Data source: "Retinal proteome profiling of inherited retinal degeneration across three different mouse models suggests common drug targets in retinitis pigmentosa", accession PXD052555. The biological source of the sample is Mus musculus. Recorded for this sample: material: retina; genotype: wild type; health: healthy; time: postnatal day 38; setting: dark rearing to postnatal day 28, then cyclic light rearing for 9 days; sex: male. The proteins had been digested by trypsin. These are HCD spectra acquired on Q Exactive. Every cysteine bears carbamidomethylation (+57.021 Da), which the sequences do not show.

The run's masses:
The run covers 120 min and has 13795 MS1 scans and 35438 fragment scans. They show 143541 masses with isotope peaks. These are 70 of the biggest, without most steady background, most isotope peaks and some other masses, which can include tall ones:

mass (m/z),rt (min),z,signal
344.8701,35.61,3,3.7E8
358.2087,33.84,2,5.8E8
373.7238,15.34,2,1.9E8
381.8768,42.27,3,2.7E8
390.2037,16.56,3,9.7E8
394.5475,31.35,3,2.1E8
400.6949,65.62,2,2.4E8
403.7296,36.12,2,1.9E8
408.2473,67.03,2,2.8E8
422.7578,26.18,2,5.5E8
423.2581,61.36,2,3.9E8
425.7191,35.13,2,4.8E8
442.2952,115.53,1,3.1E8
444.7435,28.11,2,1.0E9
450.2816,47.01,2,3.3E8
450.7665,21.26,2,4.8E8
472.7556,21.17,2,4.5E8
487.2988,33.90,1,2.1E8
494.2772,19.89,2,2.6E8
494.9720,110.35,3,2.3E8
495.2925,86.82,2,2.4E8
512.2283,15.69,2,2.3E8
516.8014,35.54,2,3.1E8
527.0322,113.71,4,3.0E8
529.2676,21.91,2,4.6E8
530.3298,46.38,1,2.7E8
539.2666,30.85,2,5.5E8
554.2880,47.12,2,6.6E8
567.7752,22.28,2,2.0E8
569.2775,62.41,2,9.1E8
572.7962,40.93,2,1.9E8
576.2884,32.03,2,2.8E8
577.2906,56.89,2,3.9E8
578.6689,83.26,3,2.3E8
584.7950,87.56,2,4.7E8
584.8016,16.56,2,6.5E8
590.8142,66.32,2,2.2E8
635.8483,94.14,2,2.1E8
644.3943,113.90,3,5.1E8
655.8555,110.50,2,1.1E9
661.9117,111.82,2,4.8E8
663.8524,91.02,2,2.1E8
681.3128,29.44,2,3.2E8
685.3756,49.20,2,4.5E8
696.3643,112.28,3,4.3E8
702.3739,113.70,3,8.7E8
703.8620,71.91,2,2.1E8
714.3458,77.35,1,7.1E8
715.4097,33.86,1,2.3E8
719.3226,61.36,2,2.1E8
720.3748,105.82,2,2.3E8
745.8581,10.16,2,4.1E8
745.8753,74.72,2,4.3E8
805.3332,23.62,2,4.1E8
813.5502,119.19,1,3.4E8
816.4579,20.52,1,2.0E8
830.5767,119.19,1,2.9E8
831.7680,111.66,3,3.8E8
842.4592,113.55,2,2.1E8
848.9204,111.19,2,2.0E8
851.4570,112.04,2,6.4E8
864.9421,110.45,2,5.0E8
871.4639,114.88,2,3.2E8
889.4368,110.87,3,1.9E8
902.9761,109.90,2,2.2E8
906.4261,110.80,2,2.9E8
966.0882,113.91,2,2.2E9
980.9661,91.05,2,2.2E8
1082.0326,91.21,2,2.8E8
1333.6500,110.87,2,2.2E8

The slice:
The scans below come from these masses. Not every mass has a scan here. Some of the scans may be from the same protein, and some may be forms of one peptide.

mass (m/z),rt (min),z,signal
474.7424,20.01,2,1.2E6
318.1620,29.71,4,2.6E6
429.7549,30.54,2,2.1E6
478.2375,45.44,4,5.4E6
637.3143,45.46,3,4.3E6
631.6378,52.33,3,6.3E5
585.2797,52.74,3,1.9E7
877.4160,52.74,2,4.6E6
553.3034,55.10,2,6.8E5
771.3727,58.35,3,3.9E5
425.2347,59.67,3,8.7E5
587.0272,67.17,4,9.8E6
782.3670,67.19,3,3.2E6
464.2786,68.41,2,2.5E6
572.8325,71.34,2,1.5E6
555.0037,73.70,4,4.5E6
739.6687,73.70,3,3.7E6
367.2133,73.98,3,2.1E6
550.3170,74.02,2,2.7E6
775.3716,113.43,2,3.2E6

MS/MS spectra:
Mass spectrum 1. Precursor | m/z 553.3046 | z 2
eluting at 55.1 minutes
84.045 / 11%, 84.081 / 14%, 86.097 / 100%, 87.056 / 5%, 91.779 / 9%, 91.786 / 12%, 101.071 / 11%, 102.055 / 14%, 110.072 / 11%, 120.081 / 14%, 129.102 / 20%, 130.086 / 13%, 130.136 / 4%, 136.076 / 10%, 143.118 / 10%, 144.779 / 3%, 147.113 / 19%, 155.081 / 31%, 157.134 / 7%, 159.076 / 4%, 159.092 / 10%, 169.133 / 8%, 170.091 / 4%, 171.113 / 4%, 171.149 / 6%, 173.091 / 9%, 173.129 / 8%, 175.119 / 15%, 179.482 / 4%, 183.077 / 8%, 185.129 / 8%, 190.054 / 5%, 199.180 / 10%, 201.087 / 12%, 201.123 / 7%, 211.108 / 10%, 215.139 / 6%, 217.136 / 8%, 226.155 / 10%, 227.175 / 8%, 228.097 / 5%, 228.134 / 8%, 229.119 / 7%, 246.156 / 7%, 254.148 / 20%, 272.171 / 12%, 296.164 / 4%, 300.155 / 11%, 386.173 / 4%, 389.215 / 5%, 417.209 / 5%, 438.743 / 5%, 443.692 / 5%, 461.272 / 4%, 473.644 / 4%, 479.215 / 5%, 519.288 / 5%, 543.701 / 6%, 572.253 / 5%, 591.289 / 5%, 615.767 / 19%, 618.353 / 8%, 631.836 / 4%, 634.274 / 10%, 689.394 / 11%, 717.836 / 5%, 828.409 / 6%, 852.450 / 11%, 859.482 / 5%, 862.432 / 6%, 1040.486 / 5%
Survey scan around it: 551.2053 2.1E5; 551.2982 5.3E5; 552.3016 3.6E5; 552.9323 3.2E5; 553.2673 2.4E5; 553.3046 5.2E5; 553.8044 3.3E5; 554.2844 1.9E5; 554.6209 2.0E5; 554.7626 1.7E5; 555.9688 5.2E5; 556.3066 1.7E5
Ions assigned:
- 175.119: y1 +R
- 519.288: y5
- 618.353: y6 +V
- 689.394: y7 +A
- 852.450: y8 +Y
- 155.081: b2 +PG
- 254.148: b3 +V
- 417.209: b4 +Y
- 226.155: a3
- 389.215: a4
- 136.076: immonium Y
Call: PGVYAVSVTGR [99%]
From: Transcription elongation factor SPT4-A (Supt4h1a, P63271) (or a close relative)

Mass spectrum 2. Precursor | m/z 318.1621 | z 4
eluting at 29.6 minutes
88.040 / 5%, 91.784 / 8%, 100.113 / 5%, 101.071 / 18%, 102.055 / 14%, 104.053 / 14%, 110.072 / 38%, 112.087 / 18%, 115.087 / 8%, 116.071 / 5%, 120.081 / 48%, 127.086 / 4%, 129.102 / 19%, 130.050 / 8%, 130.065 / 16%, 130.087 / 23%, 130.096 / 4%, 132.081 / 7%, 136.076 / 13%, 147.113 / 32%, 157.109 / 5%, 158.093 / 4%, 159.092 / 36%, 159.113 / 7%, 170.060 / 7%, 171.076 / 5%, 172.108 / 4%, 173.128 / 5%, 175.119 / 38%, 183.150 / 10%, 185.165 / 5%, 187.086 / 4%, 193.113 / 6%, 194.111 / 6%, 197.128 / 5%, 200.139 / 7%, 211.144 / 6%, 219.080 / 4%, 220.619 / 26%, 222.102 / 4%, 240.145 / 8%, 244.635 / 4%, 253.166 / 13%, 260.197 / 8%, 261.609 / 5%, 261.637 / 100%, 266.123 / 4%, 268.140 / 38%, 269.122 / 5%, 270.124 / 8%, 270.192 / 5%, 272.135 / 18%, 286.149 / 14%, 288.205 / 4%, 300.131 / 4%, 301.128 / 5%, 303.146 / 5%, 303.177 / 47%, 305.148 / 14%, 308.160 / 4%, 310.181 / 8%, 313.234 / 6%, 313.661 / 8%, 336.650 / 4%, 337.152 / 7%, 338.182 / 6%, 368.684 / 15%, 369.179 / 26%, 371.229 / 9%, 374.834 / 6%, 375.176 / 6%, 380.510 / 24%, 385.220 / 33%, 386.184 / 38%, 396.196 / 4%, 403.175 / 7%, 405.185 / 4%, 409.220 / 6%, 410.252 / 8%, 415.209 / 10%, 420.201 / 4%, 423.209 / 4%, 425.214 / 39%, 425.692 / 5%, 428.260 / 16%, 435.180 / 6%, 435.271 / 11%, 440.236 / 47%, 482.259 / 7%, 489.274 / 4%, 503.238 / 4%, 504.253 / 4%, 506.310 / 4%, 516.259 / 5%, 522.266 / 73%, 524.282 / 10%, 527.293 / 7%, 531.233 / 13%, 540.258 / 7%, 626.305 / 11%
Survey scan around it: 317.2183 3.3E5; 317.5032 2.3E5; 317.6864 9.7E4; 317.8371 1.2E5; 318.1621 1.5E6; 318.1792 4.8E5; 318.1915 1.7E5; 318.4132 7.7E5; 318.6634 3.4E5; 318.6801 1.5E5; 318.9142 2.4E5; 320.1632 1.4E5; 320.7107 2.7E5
Ions assigned:
- 175.119: y1 +R
- 303.177: y2 +Q
- 440.236: y3 +H
- 220.619: y3^2+
- 313.661: y4^2+ +W
- 386.184: y8^3+
- 270.192: b2 +IR
- 385.220: b3 +D
- 193.113: b3^2+
- 516.259: b4 +M
- 157.109: y1-H2O
- 158.093: y1-NH3
- 286.149: y2-NH3
- 423.209: y3-NH3
- 305.148: y4-NH3^2+
- 369.179: y5-NH3^2+
- 253.166: b2-NH3
- 127.086: b2-NH3^2+
- 403.175: int. RDM
- 531.233: int. RDMQ
- 88.040: immonium D
- 101.071: immonium Q
- 104.053: immonium M
- 110.072: immonium H
- 112.087: immonium R-NH3
- 159.092: immonium W
Call: IRDMQWHQR [99%]
From: Beta-crystallin B2 (Crybb2, P62696)

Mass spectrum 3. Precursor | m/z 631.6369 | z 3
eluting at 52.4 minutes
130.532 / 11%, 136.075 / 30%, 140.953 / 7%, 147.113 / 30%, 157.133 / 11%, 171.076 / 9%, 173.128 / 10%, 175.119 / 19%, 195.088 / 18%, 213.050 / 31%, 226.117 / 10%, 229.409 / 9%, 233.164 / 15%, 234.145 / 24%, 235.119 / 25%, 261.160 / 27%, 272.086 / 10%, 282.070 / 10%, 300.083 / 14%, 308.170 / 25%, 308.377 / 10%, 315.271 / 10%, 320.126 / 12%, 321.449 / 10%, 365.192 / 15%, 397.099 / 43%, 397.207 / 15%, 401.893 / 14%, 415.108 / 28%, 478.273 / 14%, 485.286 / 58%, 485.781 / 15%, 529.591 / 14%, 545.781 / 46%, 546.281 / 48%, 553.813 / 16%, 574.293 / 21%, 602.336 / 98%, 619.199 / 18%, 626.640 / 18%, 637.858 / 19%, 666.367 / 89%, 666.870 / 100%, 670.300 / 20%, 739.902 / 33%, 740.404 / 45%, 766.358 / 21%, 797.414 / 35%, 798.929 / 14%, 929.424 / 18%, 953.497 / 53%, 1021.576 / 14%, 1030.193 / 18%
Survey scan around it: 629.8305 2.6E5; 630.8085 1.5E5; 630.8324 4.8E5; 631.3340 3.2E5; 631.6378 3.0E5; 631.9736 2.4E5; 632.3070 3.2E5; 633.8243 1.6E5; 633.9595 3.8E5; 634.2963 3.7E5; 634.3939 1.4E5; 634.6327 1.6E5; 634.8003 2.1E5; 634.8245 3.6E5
Ions assigned:
- 175.119: y1 +R
- 485.286: y8^2+
- 553.813: y9^2+ +H
- 602.336: y10^2+ +P
- 637.858: y11^2+ +A
- 666.367: y12^2+ +G
- 739.902: y13^2+ +F
- 797.414: y14^2+ +D
- 213.050: b2 +DN(-nh3)
- 300.083: b3 +S
- 415.108: b4 +D
- 619.199: b6 +FG
- 282.070: b3-H2O
- 397.099: b4-H2O
- 272.086: a3
- 226.117: int. GAP
- 320.126: int. DFG
- 666.870: y12^2+ isotope
- 740.404: y13^2+ isotope
Call: DN(-nh3)SDFGAPHPQVQSVRR [75%]
From: Beta-crystallin B2 (Crybb2, P62696), if the peptide is right

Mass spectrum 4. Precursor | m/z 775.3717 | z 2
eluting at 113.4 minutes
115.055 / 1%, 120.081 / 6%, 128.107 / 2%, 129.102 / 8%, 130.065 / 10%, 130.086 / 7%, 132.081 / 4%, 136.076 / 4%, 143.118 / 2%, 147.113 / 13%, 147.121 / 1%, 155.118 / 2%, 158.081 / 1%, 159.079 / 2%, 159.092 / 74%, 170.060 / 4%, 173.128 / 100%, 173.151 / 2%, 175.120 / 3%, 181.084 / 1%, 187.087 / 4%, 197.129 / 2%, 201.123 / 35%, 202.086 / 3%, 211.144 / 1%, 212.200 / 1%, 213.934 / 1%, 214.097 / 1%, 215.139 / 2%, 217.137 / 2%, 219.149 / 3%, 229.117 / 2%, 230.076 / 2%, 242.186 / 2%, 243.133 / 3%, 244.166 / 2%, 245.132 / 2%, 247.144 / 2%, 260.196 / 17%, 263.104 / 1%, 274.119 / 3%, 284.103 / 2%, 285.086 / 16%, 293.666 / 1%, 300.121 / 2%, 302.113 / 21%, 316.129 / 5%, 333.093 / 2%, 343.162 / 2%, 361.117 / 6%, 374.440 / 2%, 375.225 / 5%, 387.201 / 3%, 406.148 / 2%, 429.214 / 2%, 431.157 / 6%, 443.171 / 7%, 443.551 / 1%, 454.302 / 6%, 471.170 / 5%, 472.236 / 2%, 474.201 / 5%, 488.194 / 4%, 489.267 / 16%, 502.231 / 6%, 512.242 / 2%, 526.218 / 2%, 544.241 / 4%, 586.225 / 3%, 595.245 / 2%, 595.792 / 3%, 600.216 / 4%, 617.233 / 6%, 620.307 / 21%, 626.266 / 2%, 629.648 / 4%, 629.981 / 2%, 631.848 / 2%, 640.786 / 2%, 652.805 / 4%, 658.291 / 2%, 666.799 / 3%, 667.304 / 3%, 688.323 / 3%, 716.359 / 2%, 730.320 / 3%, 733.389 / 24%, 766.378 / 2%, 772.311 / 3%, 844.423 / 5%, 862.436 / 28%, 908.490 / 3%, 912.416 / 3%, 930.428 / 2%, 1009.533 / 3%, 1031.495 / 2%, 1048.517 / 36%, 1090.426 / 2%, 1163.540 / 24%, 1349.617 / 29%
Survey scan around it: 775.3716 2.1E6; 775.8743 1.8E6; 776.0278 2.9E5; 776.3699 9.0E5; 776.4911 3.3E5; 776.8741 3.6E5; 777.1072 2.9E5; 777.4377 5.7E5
Ions assigned:
- 147.113: y1 +K
- 260.196: y2 +I
- 375.225: y3 +D
- 489.267: y4 +N
- 620.307: y5 +M
- 733.389: y6 +L
- 862.436: y7 +E
- 1048.517: y8 +W
- 1163.540: y9 +D
- 1349.617: y10 +W
- 201.123: b2 +TV
- 387.201: b3 +W
- 502.231: b4 +D
- 930.428: b7 +WEL
- 129.102: y1-H2O
- 130.086: y1-NH3
- 242.186: y2-H2O
- 472.236: y4-NH3
- 716.359: y6-NH3
- 844.423: y7-H2O
- 1031.495: y8-NH3
- 666.799: y10-NH3^2+
- 912.416: b7-H2O
- 173.128: a2
- 215.139: int. EL-CO
- 217.137: int. LM-CO
- 229.117: int. DI
- 230.076: int. ND
- 243.133: int. EL
- 245.132: int. LM
- 274.119: int. WD-CO
- 302.113: int. WD
- 316.129: int. WE
- 343.162: int. NDI
- 361.117: int. MND
- 429.214: int. WEL
- 431.157: int. DWE
- 474.201: int. LMND
- 488.194: int. WDW
- 544.241: int. DWEL
- 617.233: int. WDWE
- 159.092: immonium W
- 667.304: y10-NH3^2+ isotope
Call: TVWDWELMNDIK [99%]
From: Endoplasmin (Hsp90b1, P08113)

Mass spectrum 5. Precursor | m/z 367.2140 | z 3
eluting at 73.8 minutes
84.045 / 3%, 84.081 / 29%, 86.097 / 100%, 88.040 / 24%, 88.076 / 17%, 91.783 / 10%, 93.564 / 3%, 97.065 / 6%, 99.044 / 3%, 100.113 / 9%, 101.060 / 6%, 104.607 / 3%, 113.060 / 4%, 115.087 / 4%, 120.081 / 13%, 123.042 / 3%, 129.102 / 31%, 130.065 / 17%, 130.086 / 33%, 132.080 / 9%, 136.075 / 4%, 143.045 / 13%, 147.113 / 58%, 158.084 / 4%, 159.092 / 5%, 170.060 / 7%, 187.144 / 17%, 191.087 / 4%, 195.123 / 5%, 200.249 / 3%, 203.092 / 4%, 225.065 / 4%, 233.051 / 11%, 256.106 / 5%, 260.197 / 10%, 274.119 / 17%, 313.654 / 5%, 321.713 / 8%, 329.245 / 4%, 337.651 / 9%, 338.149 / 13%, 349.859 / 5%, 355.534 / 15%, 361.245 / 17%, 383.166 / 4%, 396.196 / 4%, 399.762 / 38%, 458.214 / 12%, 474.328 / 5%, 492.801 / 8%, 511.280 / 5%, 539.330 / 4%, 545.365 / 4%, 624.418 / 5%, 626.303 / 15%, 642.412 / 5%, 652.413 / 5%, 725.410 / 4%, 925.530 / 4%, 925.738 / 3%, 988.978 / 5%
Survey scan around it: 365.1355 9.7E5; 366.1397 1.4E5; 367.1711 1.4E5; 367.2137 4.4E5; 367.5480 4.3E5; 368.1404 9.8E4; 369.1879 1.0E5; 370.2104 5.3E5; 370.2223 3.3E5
Ions assigned:
- 147.113: y1 +K
- 260.197: y2 +I
- 361.245: y3 +T
- 474.328: y4 +I
- 545.365: y5 +A
- 642.412: y6 +P
- 321.713: y6^2+
- 399.762: y7^2+ +R
- 492.801: y8^2+ +W
- 458.214: b3 +DWR
- 626.303: b5 +PA
- 313.654: b5^2+
- 129.102: y1-H2O
- 130.086: y1-NH3
- 88.040: a1
- 274.119: a2
- 511.280: int. WRPA
- 84.081: immonium K-NH3
- 86.097: immonium L/I
- 159.092: immonium W
Call: DWRPAITIK [99%]
From: SUMO-conjugating enzyme UBC9 (Ube2i, P63280)

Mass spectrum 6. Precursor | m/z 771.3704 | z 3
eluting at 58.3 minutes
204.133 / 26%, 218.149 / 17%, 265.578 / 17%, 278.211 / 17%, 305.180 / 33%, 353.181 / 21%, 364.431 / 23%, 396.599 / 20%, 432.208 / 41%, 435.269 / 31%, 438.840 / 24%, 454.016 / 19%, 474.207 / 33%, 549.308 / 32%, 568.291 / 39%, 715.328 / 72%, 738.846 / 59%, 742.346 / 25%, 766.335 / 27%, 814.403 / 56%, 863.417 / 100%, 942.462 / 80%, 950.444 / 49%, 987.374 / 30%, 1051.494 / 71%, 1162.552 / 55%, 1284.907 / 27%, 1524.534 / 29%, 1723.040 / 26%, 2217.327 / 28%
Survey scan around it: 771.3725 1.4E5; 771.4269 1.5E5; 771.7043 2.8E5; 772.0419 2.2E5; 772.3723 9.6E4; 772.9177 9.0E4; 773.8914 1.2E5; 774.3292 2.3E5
Ions assigned:
- 863.417: y9
- 432.208: y9^2+
- 950.444: y10 +S
- 1051.494: y11 +T
- 715.328: b6
- 814.403: b7 +V
- 942.462: b8 +Q
- 1162.552: b10 +YG
Call: RQDSDLVQYGVTSPSSAEASSK [90%]
From: Chromobox protein homolog 8 (Cbx8, Q9QXV1)

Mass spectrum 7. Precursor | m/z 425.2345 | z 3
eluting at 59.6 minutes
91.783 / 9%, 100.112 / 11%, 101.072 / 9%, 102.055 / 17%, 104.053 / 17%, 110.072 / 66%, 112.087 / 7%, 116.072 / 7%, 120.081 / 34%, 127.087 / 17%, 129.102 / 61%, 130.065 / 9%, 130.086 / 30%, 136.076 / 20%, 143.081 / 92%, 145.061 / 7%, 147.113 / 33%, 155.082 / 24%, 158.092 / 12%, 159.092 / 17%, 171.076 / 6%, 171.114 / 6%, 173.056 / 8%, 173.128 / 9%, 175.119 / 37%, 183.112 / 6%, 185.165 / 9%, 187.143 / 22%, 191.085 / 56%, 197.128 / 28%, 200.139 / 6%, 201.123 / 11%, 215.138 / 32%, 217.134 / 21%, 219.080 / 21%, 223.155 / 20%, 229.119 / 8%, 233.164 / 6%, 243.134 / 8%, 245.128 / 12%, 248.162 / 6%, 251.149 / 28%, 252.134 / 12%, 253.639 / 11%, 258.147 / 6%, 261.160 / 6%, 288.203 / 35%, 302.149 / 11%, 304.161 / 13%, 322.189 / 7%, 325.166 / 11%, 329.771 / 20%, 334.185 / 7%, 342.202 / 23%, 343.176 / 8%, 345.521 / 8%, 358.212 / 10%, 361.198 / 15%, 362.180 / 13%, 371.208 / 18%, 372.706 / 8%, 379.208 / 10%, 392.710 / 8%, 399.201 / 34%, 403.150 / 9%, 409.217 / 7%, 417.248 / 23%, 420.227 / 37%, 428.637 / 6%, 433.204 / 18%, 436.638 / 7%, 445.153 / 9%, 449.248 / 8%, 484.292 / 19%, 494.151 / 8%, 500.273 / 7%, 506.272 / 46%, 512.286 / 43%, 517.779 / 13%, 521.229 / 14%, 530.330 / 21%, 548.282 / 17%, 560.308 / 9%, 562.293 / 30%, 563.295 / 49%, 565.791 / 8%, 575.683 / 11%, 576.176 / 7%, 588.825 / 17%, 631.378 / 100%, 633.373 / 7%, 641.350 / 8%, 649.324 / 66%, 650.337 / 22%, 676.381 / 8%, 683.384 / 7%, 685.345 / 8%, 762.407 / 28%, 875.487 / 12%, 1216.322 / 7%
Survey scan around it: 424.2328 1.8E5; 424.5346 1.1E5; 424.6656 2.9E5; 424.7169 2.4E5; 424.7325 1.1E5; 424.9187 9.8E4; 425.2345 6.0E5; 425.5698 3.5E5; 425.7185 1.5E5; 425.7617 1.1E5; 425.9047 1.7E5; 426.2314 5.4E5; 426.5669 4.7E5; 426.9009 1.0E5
Ions assigned:
- 147.113: y1 +K
- 562.293: y5
- 649.324: y6 +S
- 325.166: y6^2+
- 762.407: y7 +L
- 875.487: y8 +L
- 560.308: y10^2+ +PF
- 588.825: y11^2+ +G
- 155.082: b2 +PG
- 252.134: b3 +P
- 399.201: b4 +F
- 512.286: b5 +L
- 129.102: y1-H2O
- 130.086: y1-NH3
- 372.706: y7-H2O^2+
- 127.087: a2
- 371.208: a4
- 484.292: a5
- 258.147: int. LSG
- 302.149: int. GPF
- 358.212: int. PFL
- 112.087: immonium R-NH3
- 120.081: immonium F
Call: PGPFLLSGSRDK [99%]
From: Platelet-activating factor acetylhydrolase IB subunit beta (Pafah1b1, P63005)

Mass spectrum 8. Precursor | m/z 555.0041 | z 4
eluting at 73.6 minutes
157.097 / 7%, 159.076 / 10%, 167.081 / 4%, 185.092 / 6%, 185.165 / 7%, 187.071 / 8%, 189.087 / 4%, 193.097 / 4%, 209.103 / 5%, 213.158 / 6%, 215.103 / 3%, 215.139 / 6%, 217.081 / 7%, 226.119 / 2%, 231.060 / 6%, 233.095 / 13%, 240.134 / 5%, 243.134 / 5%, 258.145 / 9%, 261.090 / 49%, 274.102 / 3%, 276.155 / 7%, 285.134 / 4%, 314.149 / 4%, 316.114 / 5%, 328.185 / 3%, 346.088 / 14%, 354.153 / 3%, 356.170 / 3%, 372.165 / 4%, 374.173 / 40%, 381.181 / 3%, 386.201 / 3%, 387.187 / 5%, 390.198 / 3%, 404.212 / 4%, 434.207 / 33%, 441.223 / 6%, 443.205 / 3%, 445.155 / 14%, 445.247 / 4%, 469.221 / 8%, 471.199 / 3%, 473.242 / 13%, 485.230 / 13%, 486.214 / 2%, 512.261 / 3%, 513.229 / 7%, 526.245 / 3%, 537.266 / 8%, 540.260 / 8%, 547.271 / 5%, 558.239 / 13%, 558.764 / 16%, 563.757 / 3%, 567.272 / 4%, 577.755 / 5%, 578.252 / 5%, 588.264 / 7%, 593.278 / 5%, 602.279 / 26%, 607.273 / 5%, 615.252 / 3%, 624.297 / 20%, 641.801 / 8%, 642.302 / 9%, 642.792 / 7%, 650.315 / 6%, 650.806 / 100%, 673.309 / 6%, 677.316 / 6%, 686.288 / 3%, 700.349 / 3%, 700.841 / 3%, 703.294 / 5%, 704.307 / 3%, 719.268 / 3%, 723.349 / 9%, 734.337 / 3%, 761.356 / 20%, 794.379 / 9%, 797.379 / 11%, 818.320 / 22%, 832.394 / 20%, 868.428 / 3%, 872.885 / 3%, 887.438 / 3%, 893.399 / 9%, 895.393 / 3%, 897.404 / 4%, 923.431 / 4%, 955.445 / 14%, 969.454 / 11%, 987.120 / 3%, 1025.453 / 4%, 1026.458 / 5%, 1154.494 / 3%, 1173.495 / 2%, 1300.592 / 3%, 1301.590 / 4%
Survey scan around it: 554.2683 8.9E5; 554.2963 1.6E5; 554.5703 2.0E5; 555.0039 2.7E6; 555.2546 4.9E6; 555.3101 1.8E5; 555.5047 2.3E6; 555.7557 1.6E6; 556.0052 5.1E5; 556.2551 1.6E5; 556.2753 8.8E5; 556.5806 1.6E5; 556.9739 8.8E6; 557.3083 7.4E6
Ions assigned:
- 276.155: y2 +EK
- 404.212: y3 +Q
- 567.272: y4 +Y
- 624.297: y5 +G
- 761.356: y6 +H
- 381.181: y6^2+
- 832.394: y7 +A
- 969.454: y8 +H
- 485.230: y8^2+
- 558.764: y9^2+ +F
- 602.279: y10^2+ +S
- 1300.592: y11 +P
- 650.806: y11^2+
- 434.207: y11^3+
- 872.885: y15^2+
- 261.090: b2 +ME
- 374.173: b3 +I
- 473.242: b4 +V
- 588.264: b5 +D
- 703.294: b6 +D
- 818.320: b7 +D
- 258.145: y2-H2O
- 386.201: y3-H2O
- 387.187: y3-NH3
- 607.273: y5-NH3
- 593.278: y10-H2O^2+
- 641.801: y11-H2O^2+
- 233.095: a2
- 445.247: a4
- 157.097: int. PS-CO
- 167.081: int. PS-H2O
- 185.092: int. PS
- 185.165: int. IV-CO
- 209.103: int. HA
- 213.158: int. IV
- 215.103: int. VD
- 215.139: int. EI-CO
- 231.060: int. DD
- 243.134: int. EI
- 285.134: int. FH
- 328.185: int. IVD
- 346.088: int. DDD
- 354.153: int. SFH-H2O
- 356.170: int. FHA
- 372.165: int. SFH
- 443.205: int. SFHA
- 445.155: int. VDDD
- 469.221: int. PSFH
- 677.316: int. PSFHAH
- 642.302: y11-H2O^2+ isotope
- 1301.590: y11 isotope
Call: MEIVDDDVPSFHAHGYQEK [99%]
From: Beta-crystallin B2 (Crybb2, P62696)

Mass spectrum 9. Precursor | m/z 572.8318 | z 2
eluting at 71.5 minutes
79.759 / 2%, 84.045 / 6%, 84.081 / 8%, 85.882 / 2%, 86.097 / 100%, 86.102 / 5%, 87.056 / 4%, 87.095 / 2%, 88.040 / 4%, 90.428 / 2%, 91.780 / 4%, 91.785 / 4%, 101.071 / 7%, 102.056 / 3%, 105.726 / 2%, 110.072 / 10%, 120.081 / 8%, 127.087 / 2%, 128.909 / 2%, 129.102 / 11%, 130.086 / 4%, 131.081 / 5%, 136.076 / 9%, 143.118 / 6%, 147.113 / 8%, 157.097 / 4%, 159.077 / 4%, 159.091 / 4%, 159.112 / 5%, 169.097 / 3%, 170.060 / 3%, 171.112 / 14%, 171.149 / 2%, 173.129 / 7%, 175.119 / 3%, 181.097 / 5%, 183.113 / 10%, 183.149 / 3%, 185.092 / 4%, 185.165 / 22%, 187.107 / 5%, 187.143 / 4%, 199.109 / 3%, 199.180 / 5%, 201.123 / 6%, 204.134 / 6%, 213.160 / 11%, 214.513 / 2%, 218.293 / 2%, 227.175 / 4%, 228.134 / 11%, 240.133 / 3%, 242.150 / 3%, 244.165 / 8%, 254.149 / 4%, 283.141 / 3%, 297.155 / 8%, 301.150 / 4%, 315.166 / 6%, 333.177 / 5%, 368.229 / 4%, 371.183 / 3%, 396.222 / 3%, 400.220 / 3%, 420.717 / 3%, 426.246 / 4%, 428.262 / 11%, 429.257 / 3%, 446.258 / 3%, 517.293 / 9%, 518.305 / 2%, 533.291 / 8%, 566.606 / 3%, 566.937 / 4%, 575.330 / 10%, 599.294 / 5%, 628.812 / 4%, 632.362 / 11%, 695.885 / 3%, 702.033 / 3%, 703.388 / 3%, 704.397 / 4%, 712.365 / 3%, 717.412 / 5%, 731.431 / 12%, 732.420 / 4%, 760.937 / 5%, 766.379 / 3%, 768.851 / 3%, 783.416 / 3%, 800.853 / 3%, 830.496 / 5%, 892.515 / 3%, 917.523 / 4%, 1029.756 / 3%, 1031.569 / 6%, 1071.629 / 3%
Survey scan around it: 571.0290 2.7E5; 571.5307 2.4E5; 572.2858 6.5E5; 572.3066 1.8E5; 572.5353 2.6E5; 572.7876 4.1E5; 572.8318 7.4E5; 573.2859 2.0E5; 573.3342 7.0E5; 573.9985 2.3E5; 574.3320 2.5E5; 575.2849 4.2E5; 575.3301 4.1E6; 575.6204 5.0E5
Ions assigned:
- 147.113: y1 +K
- 517.293: y5
- 717.412: y7 +SI
- 830.496: y8 +L
- 917.523: y9 +S
- 1031.569: y10 +N
- 228.134: b2 +LN
- 315.166: b3 +S
- 129.102: y1-H2O
- 130.086: y1-NH3
- 297.155: b3-H2O
- 84.081: immonium K-NH3
- 86.097: immonium L/I
- 87.056: immonium N
Call: LNSLSIPSVSK [90%]
From: Guided entry of tail-anchored proteins factor CAMLG (Camlg, P49070)
Further peaks fit a co-eluting peptide: LGGSVVVSLEGK (2+, m/z 572.83): b2 171.112, y2 204.134, y3 333.177, y4 446.258, y5 533.291, y6 632.362, y7 731.431

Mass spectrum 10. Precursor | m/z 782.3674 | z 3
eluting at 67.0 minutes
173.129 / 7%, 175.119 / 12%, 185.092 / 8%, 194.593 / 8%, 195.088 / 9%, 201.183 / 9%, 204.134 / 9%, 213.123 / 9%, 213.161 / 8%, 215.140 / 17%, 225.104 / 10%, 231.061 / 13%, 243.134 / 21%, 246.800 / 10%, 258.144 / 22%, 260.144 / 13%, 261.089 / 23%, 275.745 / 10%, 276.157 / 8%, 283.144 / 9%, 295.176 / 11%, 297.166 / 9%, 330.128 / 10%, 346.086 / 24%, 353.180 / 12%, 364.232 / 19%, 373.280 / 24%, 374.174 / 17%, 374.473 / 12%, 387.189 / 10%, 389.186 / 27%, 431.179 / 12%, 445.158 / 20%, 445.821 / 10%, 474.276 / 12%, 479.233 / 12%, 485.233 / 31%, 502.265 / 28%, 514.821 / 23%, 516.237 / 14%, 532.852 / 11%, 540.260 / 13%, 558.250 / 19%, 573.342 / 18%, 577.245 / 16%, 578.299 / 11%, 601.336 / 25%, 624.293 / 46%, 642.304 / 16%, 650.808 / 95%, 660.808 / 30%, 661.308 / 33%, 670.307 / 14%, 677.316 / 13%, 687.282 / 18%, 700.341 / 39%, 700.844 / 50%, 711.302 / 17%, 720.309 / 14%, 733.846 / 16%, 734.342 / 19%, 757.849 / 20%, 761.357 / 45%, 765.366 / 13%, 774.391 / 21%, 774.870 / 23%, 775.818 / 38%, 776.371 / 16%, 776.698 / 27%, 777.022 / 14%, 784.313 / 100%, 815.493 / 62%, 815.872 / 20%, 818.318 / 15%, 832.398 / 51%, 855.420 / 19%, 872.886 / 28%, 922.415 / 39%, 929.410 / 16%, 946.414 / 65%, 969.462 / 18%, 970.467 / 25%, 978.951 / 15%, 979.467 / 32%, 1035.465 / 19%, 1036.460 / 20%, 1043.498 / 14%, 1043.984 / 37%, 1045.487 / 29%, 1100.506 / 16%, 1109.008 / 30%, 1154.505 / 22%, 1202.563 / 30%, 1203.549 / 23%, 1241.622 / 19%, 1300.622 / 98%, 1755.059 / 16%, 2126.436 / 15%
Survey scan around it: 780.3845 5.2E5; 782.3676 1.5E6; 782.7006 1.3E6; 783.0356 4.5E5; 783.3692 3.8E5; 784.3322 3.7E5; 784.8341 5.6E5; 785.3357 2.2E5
Relative to scan 8, the neutral mass is about 128.09 Da heavier. Recurring here: that scan's y2, y5, y6, y7, y8, y8^2+, y11^2+ and y15^2+. Shifted by that mass: scan 8's b2 to 389.186 (b3 here), b3 to 502.265 (b4 here), b4 to 601.336 (b5 here), b7 to 946.414 (b8 here).
Ions assigned:
- 276.157: y2 +EK
- 624.293: y5 +GYQ
- 761.357: y6 +H
- 832.398: y7 +A
- 969.462: y8 +H
- 485.233: y8^2+
- 1203.549: y10 +SF
- 1300.622: y11 +P
- 650.808: y11^2+
- 700.341: y12^2+ +V
- 757.849: y13^2+ +D
- 872.886: y15^2+ +DD
- 922.415: y16^2+ +V
- 978.951: y17^2+ +I
- 1043.498: y18^2+ +E
- 1109.008: y19^2+ +M
- 260.144: b2 +KM
- 389.186: b3 +E
- 502.265: b4 +I
- 601.336: b5 +V
- 946.414: b8 +DDD
- 1045.487: b9 +V
- 1035.465: b18^2+
- 258.144: y2-H2O
- 387.189: y3-NH3
- 642.304: y11-NH3^2+
- 1100.506: y19-NH3^2+
- 929.410: b8-NH3
- 474.276: a4
- 573.342: a5
- 776.371: precursor-H2O^3+
- 776.698: precursor-NH3^3+
- 185.092: int. PS
- 195.088: int. HG
- 213.161: int. IV
- 215.140: int. EI-CO
- 231.061: int. DD
- 243.134: int. EI
- 261.089: int. ME
- 330.128: int. VDD
- 346.086: int. DDD
- 374.174: int. MEI
- 445.158: int. VDDD
- 540.260: int. PSFHA
- 677.316: int. PSFHAH
- 700.844: y12^2+ isotope
Call: KMEIVDDDVPSFHAHGYQEK [99%]
From: Beta-crystallin B2 (Crybb2, P62696)

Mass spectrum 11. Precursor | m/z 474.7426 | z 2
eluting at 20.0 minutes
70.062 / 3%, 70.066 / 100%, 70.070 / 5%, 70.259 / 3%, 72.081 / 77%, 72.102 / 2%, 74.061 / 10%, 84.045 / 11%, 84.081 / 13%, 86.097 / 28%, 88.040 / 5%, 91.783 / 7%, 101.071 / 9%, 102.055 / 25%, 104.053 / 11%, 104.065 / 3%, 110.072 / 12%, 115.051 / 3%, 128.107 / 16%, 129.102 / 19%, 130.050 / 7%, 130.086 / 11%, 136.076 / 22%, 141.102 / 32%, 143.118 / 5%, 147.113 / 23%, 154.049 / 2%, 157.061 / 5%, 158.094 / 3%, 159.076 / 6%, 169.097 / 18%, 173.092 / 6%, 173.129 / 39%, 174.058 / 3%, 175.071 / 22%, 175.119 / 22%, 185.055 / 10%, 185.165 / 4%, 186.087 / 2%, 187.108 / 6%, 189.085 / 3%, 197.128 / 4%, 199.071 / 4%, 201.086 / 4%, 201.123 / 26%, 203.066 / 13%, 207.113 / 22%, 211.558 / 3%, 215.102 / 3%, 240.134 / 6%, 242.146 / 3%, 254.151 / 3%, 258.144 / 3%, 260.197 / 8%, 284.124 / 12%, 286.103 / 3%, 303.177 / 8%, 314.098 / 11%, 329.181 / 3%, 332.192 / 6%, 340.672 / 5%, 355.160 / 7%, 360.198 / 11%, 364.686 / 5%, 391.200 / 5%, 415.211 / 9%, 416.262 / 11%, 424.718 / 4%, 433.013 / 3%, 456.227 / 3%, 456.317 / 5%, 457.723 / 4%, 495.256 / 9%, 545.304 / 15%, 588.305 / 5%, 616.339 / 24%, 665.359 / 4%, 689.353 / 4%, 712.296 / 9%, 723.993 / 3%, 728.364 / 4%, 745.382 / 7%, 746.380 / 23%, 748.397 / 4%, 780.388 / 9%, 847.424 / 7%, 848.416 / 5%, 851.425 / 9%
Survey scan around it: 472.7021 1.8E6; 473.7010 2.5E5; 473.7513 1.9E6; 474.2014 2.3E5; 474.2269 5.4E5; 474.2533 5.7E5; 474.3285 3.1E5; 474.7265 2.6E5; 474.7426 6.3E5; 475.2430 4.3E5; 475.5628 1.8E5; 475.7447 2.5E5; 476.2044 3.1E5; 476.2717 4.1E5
Ions assigned:
- 147.113: y1 +K
- 332.192: y3 +GQ
- 495.256: y4 +Y
- 665.359: y6 +AV
- 780.388: y7 +D
- 851.425: y8 +A
- 169.097: b2 +PA
- 284.124: b3 +D
- 355.160: b4 +A
- 129.102: y1-H2O
- 130.086: y1-NH3
- 258.144: y2-NH3
- 141.102: a2
- 391.200: int. AVYG
- 70.066: immonium P
- 72.081: immonium V
- 84.045: immonium Q-NH3
- 84.081: immonium K-NH3
- 88.040: immonium D
- 101.071: immonium Q
- 136.076: immonium Y
Call: PADAVYGQK [95%]
From: Ras GTPase-activating protein-binding protein 1 (G3bp1, P97855)

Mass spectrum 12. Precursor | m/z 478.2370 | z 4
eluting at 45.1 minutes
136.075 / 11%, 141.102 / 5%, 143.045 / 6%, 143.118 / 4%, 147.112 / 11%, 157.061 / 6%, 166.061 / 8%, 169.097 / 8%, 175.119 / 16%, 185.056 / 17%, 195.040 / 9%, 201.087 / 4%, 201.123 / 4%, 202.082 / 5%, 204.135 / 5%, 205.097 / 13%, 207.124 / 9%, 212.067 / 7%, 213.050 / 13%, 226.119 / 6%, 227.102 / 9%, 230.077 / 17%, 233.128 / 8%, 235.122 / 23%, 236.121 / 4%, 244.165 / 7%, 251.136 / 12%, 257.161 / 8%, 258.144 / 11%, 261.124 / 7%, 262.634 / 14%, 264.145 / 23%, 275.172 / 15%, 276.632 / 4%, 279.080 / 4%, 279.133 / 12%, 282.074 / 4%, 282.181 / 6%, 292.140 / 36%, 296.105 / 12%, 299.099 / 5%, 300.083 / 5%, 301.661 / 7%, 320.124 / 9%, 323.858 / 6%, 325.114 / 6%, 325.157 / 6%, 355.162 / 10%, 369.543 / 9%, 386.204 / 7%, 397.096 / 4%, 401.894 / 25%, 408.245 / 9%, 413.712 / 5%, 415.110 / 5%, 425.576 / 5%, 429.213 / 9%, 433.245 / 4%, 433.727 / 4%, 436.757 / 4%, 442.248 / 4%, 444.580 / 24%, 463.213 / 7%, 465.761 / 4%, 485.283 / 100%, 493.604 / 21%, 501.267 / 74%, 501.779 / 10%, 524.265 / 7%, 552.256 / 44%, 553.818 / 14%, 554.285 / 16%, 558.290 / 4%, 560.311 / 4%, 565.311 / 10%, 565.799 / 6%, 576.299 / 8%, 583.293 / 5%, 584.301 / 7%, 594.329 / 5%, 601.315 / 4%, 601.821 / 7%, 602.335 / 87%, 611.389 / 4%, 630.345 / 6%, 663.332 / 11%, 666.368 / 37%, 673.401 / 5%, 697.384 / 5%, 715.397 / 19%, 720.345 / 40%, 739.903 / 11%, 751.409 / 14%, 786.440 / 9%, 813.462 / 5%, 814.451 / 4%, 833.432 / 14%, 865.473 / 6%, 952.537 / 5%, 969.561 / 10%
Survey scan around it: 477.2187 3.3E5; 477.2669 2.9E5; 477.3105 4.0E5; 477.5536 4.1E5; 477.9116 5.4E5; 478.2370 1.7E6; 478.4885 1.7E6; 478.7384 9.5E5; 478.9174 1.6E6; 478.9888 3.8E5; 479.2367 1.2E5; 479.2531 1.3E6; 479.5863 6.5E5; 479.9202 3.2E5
Ions assigned:
- 175.119: y1 +R
- 436.757: y7^2+
- 969.561: y8 +P
- 485.283: y8^2+
- 323.858: y8^3+
- 553.818: y9^2+ +H
- 369.543: y9^3+
- 602.335: y10^2+ +P
- 401.894: y10^3+
- 425.576: y11^3+ +A
- 666.368: y12^2+ +G
- 444.580: y12^3+
- 739.903: y13^2+ +F
- 493.604: y13^3+
- 230.077: b2 +DN
- 952.537: y8-NH3
- 212.067: b2-H2O
- 213.050: b2-NH3
- 299.099: b3-H2O
- 300.083: b3-NH3
- 415.110: b4-NH3
- 202.082: a2
- 226.119: int. GAP
- 320.124: int. DFG
Call: DNSDFGAPHPQVQSVRR [99%]
From: Beta-crystallin B2 (Crybb2, P62696)

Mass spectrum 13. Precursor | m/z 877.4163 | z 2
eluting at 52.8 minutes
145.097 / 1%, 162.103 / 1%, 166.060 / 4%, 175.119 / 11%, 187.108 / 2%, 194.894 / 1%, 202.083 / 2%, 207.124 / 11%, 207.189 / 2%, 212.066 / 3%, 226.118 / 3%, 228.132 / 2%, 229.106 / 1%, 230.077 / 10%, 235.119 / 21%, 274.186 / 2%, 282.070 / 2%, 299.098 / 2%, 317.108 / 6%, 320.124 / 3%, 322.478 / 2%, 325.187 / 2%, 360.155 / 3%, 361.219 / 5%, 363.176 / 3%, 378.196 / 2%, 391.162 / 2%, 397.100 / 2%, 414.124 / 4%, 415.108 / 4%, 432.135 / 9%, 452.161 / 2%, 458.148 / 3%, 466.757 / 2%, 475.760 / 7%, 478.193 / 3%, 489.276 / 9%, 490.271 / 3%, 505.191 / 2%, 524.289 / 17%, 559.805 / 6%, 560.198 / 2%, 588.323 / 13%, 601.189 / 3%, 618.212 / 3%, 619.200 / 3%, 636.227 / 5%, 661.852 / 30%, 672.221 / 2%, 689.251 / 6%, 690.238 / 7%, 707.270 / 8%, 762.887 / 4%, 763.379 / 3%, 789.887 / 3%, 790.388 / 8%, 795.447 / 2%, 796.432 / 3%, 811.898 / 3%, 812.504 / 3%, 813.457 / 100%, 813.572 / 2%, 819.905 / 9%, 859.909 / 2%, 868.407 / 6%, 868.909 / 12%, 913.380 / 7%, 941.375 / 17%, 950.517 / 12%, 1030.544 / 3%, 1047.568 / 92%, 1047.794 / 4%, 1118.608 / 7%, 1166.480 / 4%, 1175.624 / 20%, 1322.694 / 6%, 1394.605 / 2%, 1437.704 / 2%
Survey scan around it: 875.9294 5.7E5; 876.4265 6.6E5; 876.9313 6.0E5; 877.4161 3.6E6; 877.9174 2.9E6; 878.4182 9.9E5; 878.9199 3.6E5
Compared with scan 12, this peptide measures about 156.10 Da lighter. Shared peaks include scan 12's b2 and y1. Shifted by that mass, divided by the ion's charge: scan 12's y8 to 813.457 (y7 here), y9^2+ to 475.760 (y8^2+ here), y10^2+ to 524.289 (y9^2+ here), y12^2+ to 588.323 (y11^2+ here), y13^2+ to 661.852 (y12^2+ here).
Ions assigned:
- 175.119: y1 +R
- 274.186: y2 +V
- 361.219: y3 +S
- 489.276: y4 +Q
- 813.457: y7 +PQV
- 950.517: y8 +H
- 475.760: y8^2+
- 1047.568: y9 +P
- 524.289: y9^2+
- 1118.608: y10 +A
- 559.805: y10^2+
- 1175.624: y11 +G
- 588.323: y11^2+
- 1322.694: y12 +F
- 661.852: y12^2+
- 1437.704: y13 +D
- 762.887: y14^2+ +S
- 819.905: y15^2+ +N
- 230.077: b2 +DN
- 317.108: b3 +S
- 432.135: b4 +D
- 636.227: b6 +FG
- 707.270: b7 +A
- 941.375: b9 +PH
- 1166.480: b11 +PQ
- 795.447: y7-H2O
- 796.432: y7-NH3
- 466.757: y8-H2O^2+
- 1030.544: y9-NH3
- 212.066: b2-H2O
- 299.098: b3-H2O
- 414.124: b4-H2O
- 415.108: b4-NH3
- 618.212: b6-H2O
- 619.200: b6-NH3
- 689.251: b7-H2O
- 690.238: b7-NH3
- 202.083: a2
- 913.380: a9
- 868.407: precursor-H2O^2+
- 868.909: precursor-NH3^2+
- 187.108: int. SV
- 207.124: int. PH-CO
- 226.118: int. PQ
- 228.132: int. QV
- 235.119: int. PH
- 320.124: int. DFG
- 325.187: int. PQV
- 363.176: int. HPQ
- 391.162: int. DFGA
Call: DNSDFGAPHPQVQSVR [99%]
From: Beta-crystallin B2 (Crybb2, P62696)

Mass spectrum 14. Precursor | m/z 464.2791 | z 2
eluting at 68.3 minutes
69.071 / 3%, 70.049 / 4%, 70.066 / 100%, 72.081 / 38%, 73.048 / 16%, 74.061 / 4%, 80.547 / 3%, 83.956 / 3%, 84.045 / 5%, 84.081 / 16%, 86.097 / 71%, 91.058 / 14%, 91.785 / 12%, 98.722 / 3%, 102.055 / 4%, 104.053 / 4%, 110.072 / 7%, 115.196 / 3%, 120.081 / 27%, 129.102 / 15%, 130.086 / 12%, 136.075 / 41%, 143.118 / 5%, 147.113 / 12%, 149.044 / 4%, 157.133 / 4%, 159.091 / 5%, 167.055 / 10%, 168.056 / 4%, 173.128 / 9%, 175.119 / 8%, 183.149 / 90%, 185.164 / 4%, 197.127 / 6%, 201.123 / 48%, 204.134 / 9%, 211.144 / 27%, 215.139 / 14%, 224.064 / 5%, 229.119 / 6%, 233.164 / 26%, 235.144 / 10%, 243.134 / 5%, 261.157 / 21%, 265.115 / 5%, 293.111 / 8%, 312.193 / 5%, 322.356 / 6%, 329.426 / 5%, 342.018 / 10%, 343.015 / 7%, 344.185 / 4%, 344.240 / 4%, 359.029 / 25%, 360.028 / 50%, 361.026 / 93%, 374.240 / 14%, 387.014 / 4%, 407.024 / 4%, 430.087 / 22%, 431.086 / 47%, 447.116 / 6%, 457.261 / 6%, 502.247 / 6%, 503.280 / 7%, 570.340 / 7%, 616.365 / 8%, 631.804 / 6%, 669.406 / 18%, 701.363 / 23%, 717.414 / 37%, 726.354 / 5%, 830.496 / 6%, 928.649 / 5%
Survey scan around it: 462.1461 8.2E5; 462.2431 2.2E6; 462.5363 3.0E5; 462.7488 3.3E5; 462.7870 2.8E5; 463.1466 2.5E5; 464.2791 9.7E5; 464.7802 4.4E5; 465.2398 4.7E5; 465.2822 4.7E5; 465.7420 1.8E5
Ions assigned:
- 147.113: y1 +K
- 204.134: y2 +G
- 261.157: y3 +G
- 374.240: y4 +L
- 503.280: y5 +E
- 616.365: y6 +L
- 717.414: y7 +T
- 830.496: y8 +I
- 211.144: b2 +PI
- 312.193: b3 +T
- 129.102: y1-H2O
- 130.086: y1-NH3
- 183.149: a2
- 70.066: immonium P
- 74.061: immonium T
- 84.045: immonium E-H2O
- 84.081: immonium K-NH3
- 86.097: immonium L/I
- 102.055: immonium E
Call: PITLELGGK [99%]
From: 4-trimethylaminobutyraldehyde dehydrogenase (Aldh9a1, Q9JLJ2) (or a close relative)

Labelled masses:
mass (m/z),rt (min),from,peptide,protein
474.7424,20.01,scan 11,PADAVYGQK,G3bp1
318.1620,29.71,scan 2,IRDMQWHQR,Crybb2
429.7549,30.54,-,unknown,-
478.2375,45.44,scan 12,DNSDFGAPHPQVQSVRR,Crybb2
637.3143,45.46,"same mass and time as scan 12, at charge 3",DNSDFGAPHPQVQSVRR,Crybb2
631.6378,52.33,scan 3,DN(-nh3)SDFGAPHPQVQSVRR (uncertain),"Crybb2, if the peptide is right"
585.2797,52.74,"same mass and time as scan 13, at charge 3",DNSDFGAPHPQVQSVR,Crybb2
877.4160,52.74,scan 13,DNSDFGAPHPQVQSVR,Crybb2
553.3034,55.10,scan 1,PGVYAVSVTGR,Supt4h1a (or a close relative)
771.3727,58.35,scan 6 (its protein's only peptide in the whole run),RQDSDLVQYGVTSPSSAEASSK,Cbx8 (rests on one peptide)
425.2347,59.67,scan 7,PGPFLLSGSRDK,Pafah1b1
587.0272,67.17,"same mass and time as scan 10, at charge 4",KMEIVDDDVPSFHAHGYQEK,Crybb2
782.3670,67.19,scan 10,KMEIVDDDVPSFHAHGYQEK,Crybb2
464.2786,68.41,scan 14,PITLELGGK,Aldh9a1 (or a close relative)
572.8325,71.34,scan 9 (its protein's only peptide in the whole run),LNSLSIPSVSK,Camlg (rests on one peptide)
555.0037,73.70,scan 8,MEIVDDDVPSFHAHGYQEK,Crybb2
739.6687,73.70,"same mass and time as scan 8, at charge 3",MEIVDDDVPSFHAHGYQEK,Crybb2
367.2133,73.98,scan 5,DWRPAITIK,Ube2i
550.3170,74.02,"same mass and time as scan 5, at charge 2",DWRPAITIK,Ube2i
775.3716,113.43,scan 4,TVWDWELMNDIK,Hsp90b1

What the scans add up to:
- Scans 2, 8, 10, 12 and 13: 5 peptides of Beta-crystallin B2 (Crybb2, P62696). These scans cover residues 121-140 and 173-198 of its 205 residues. Scan 3 may belong here too.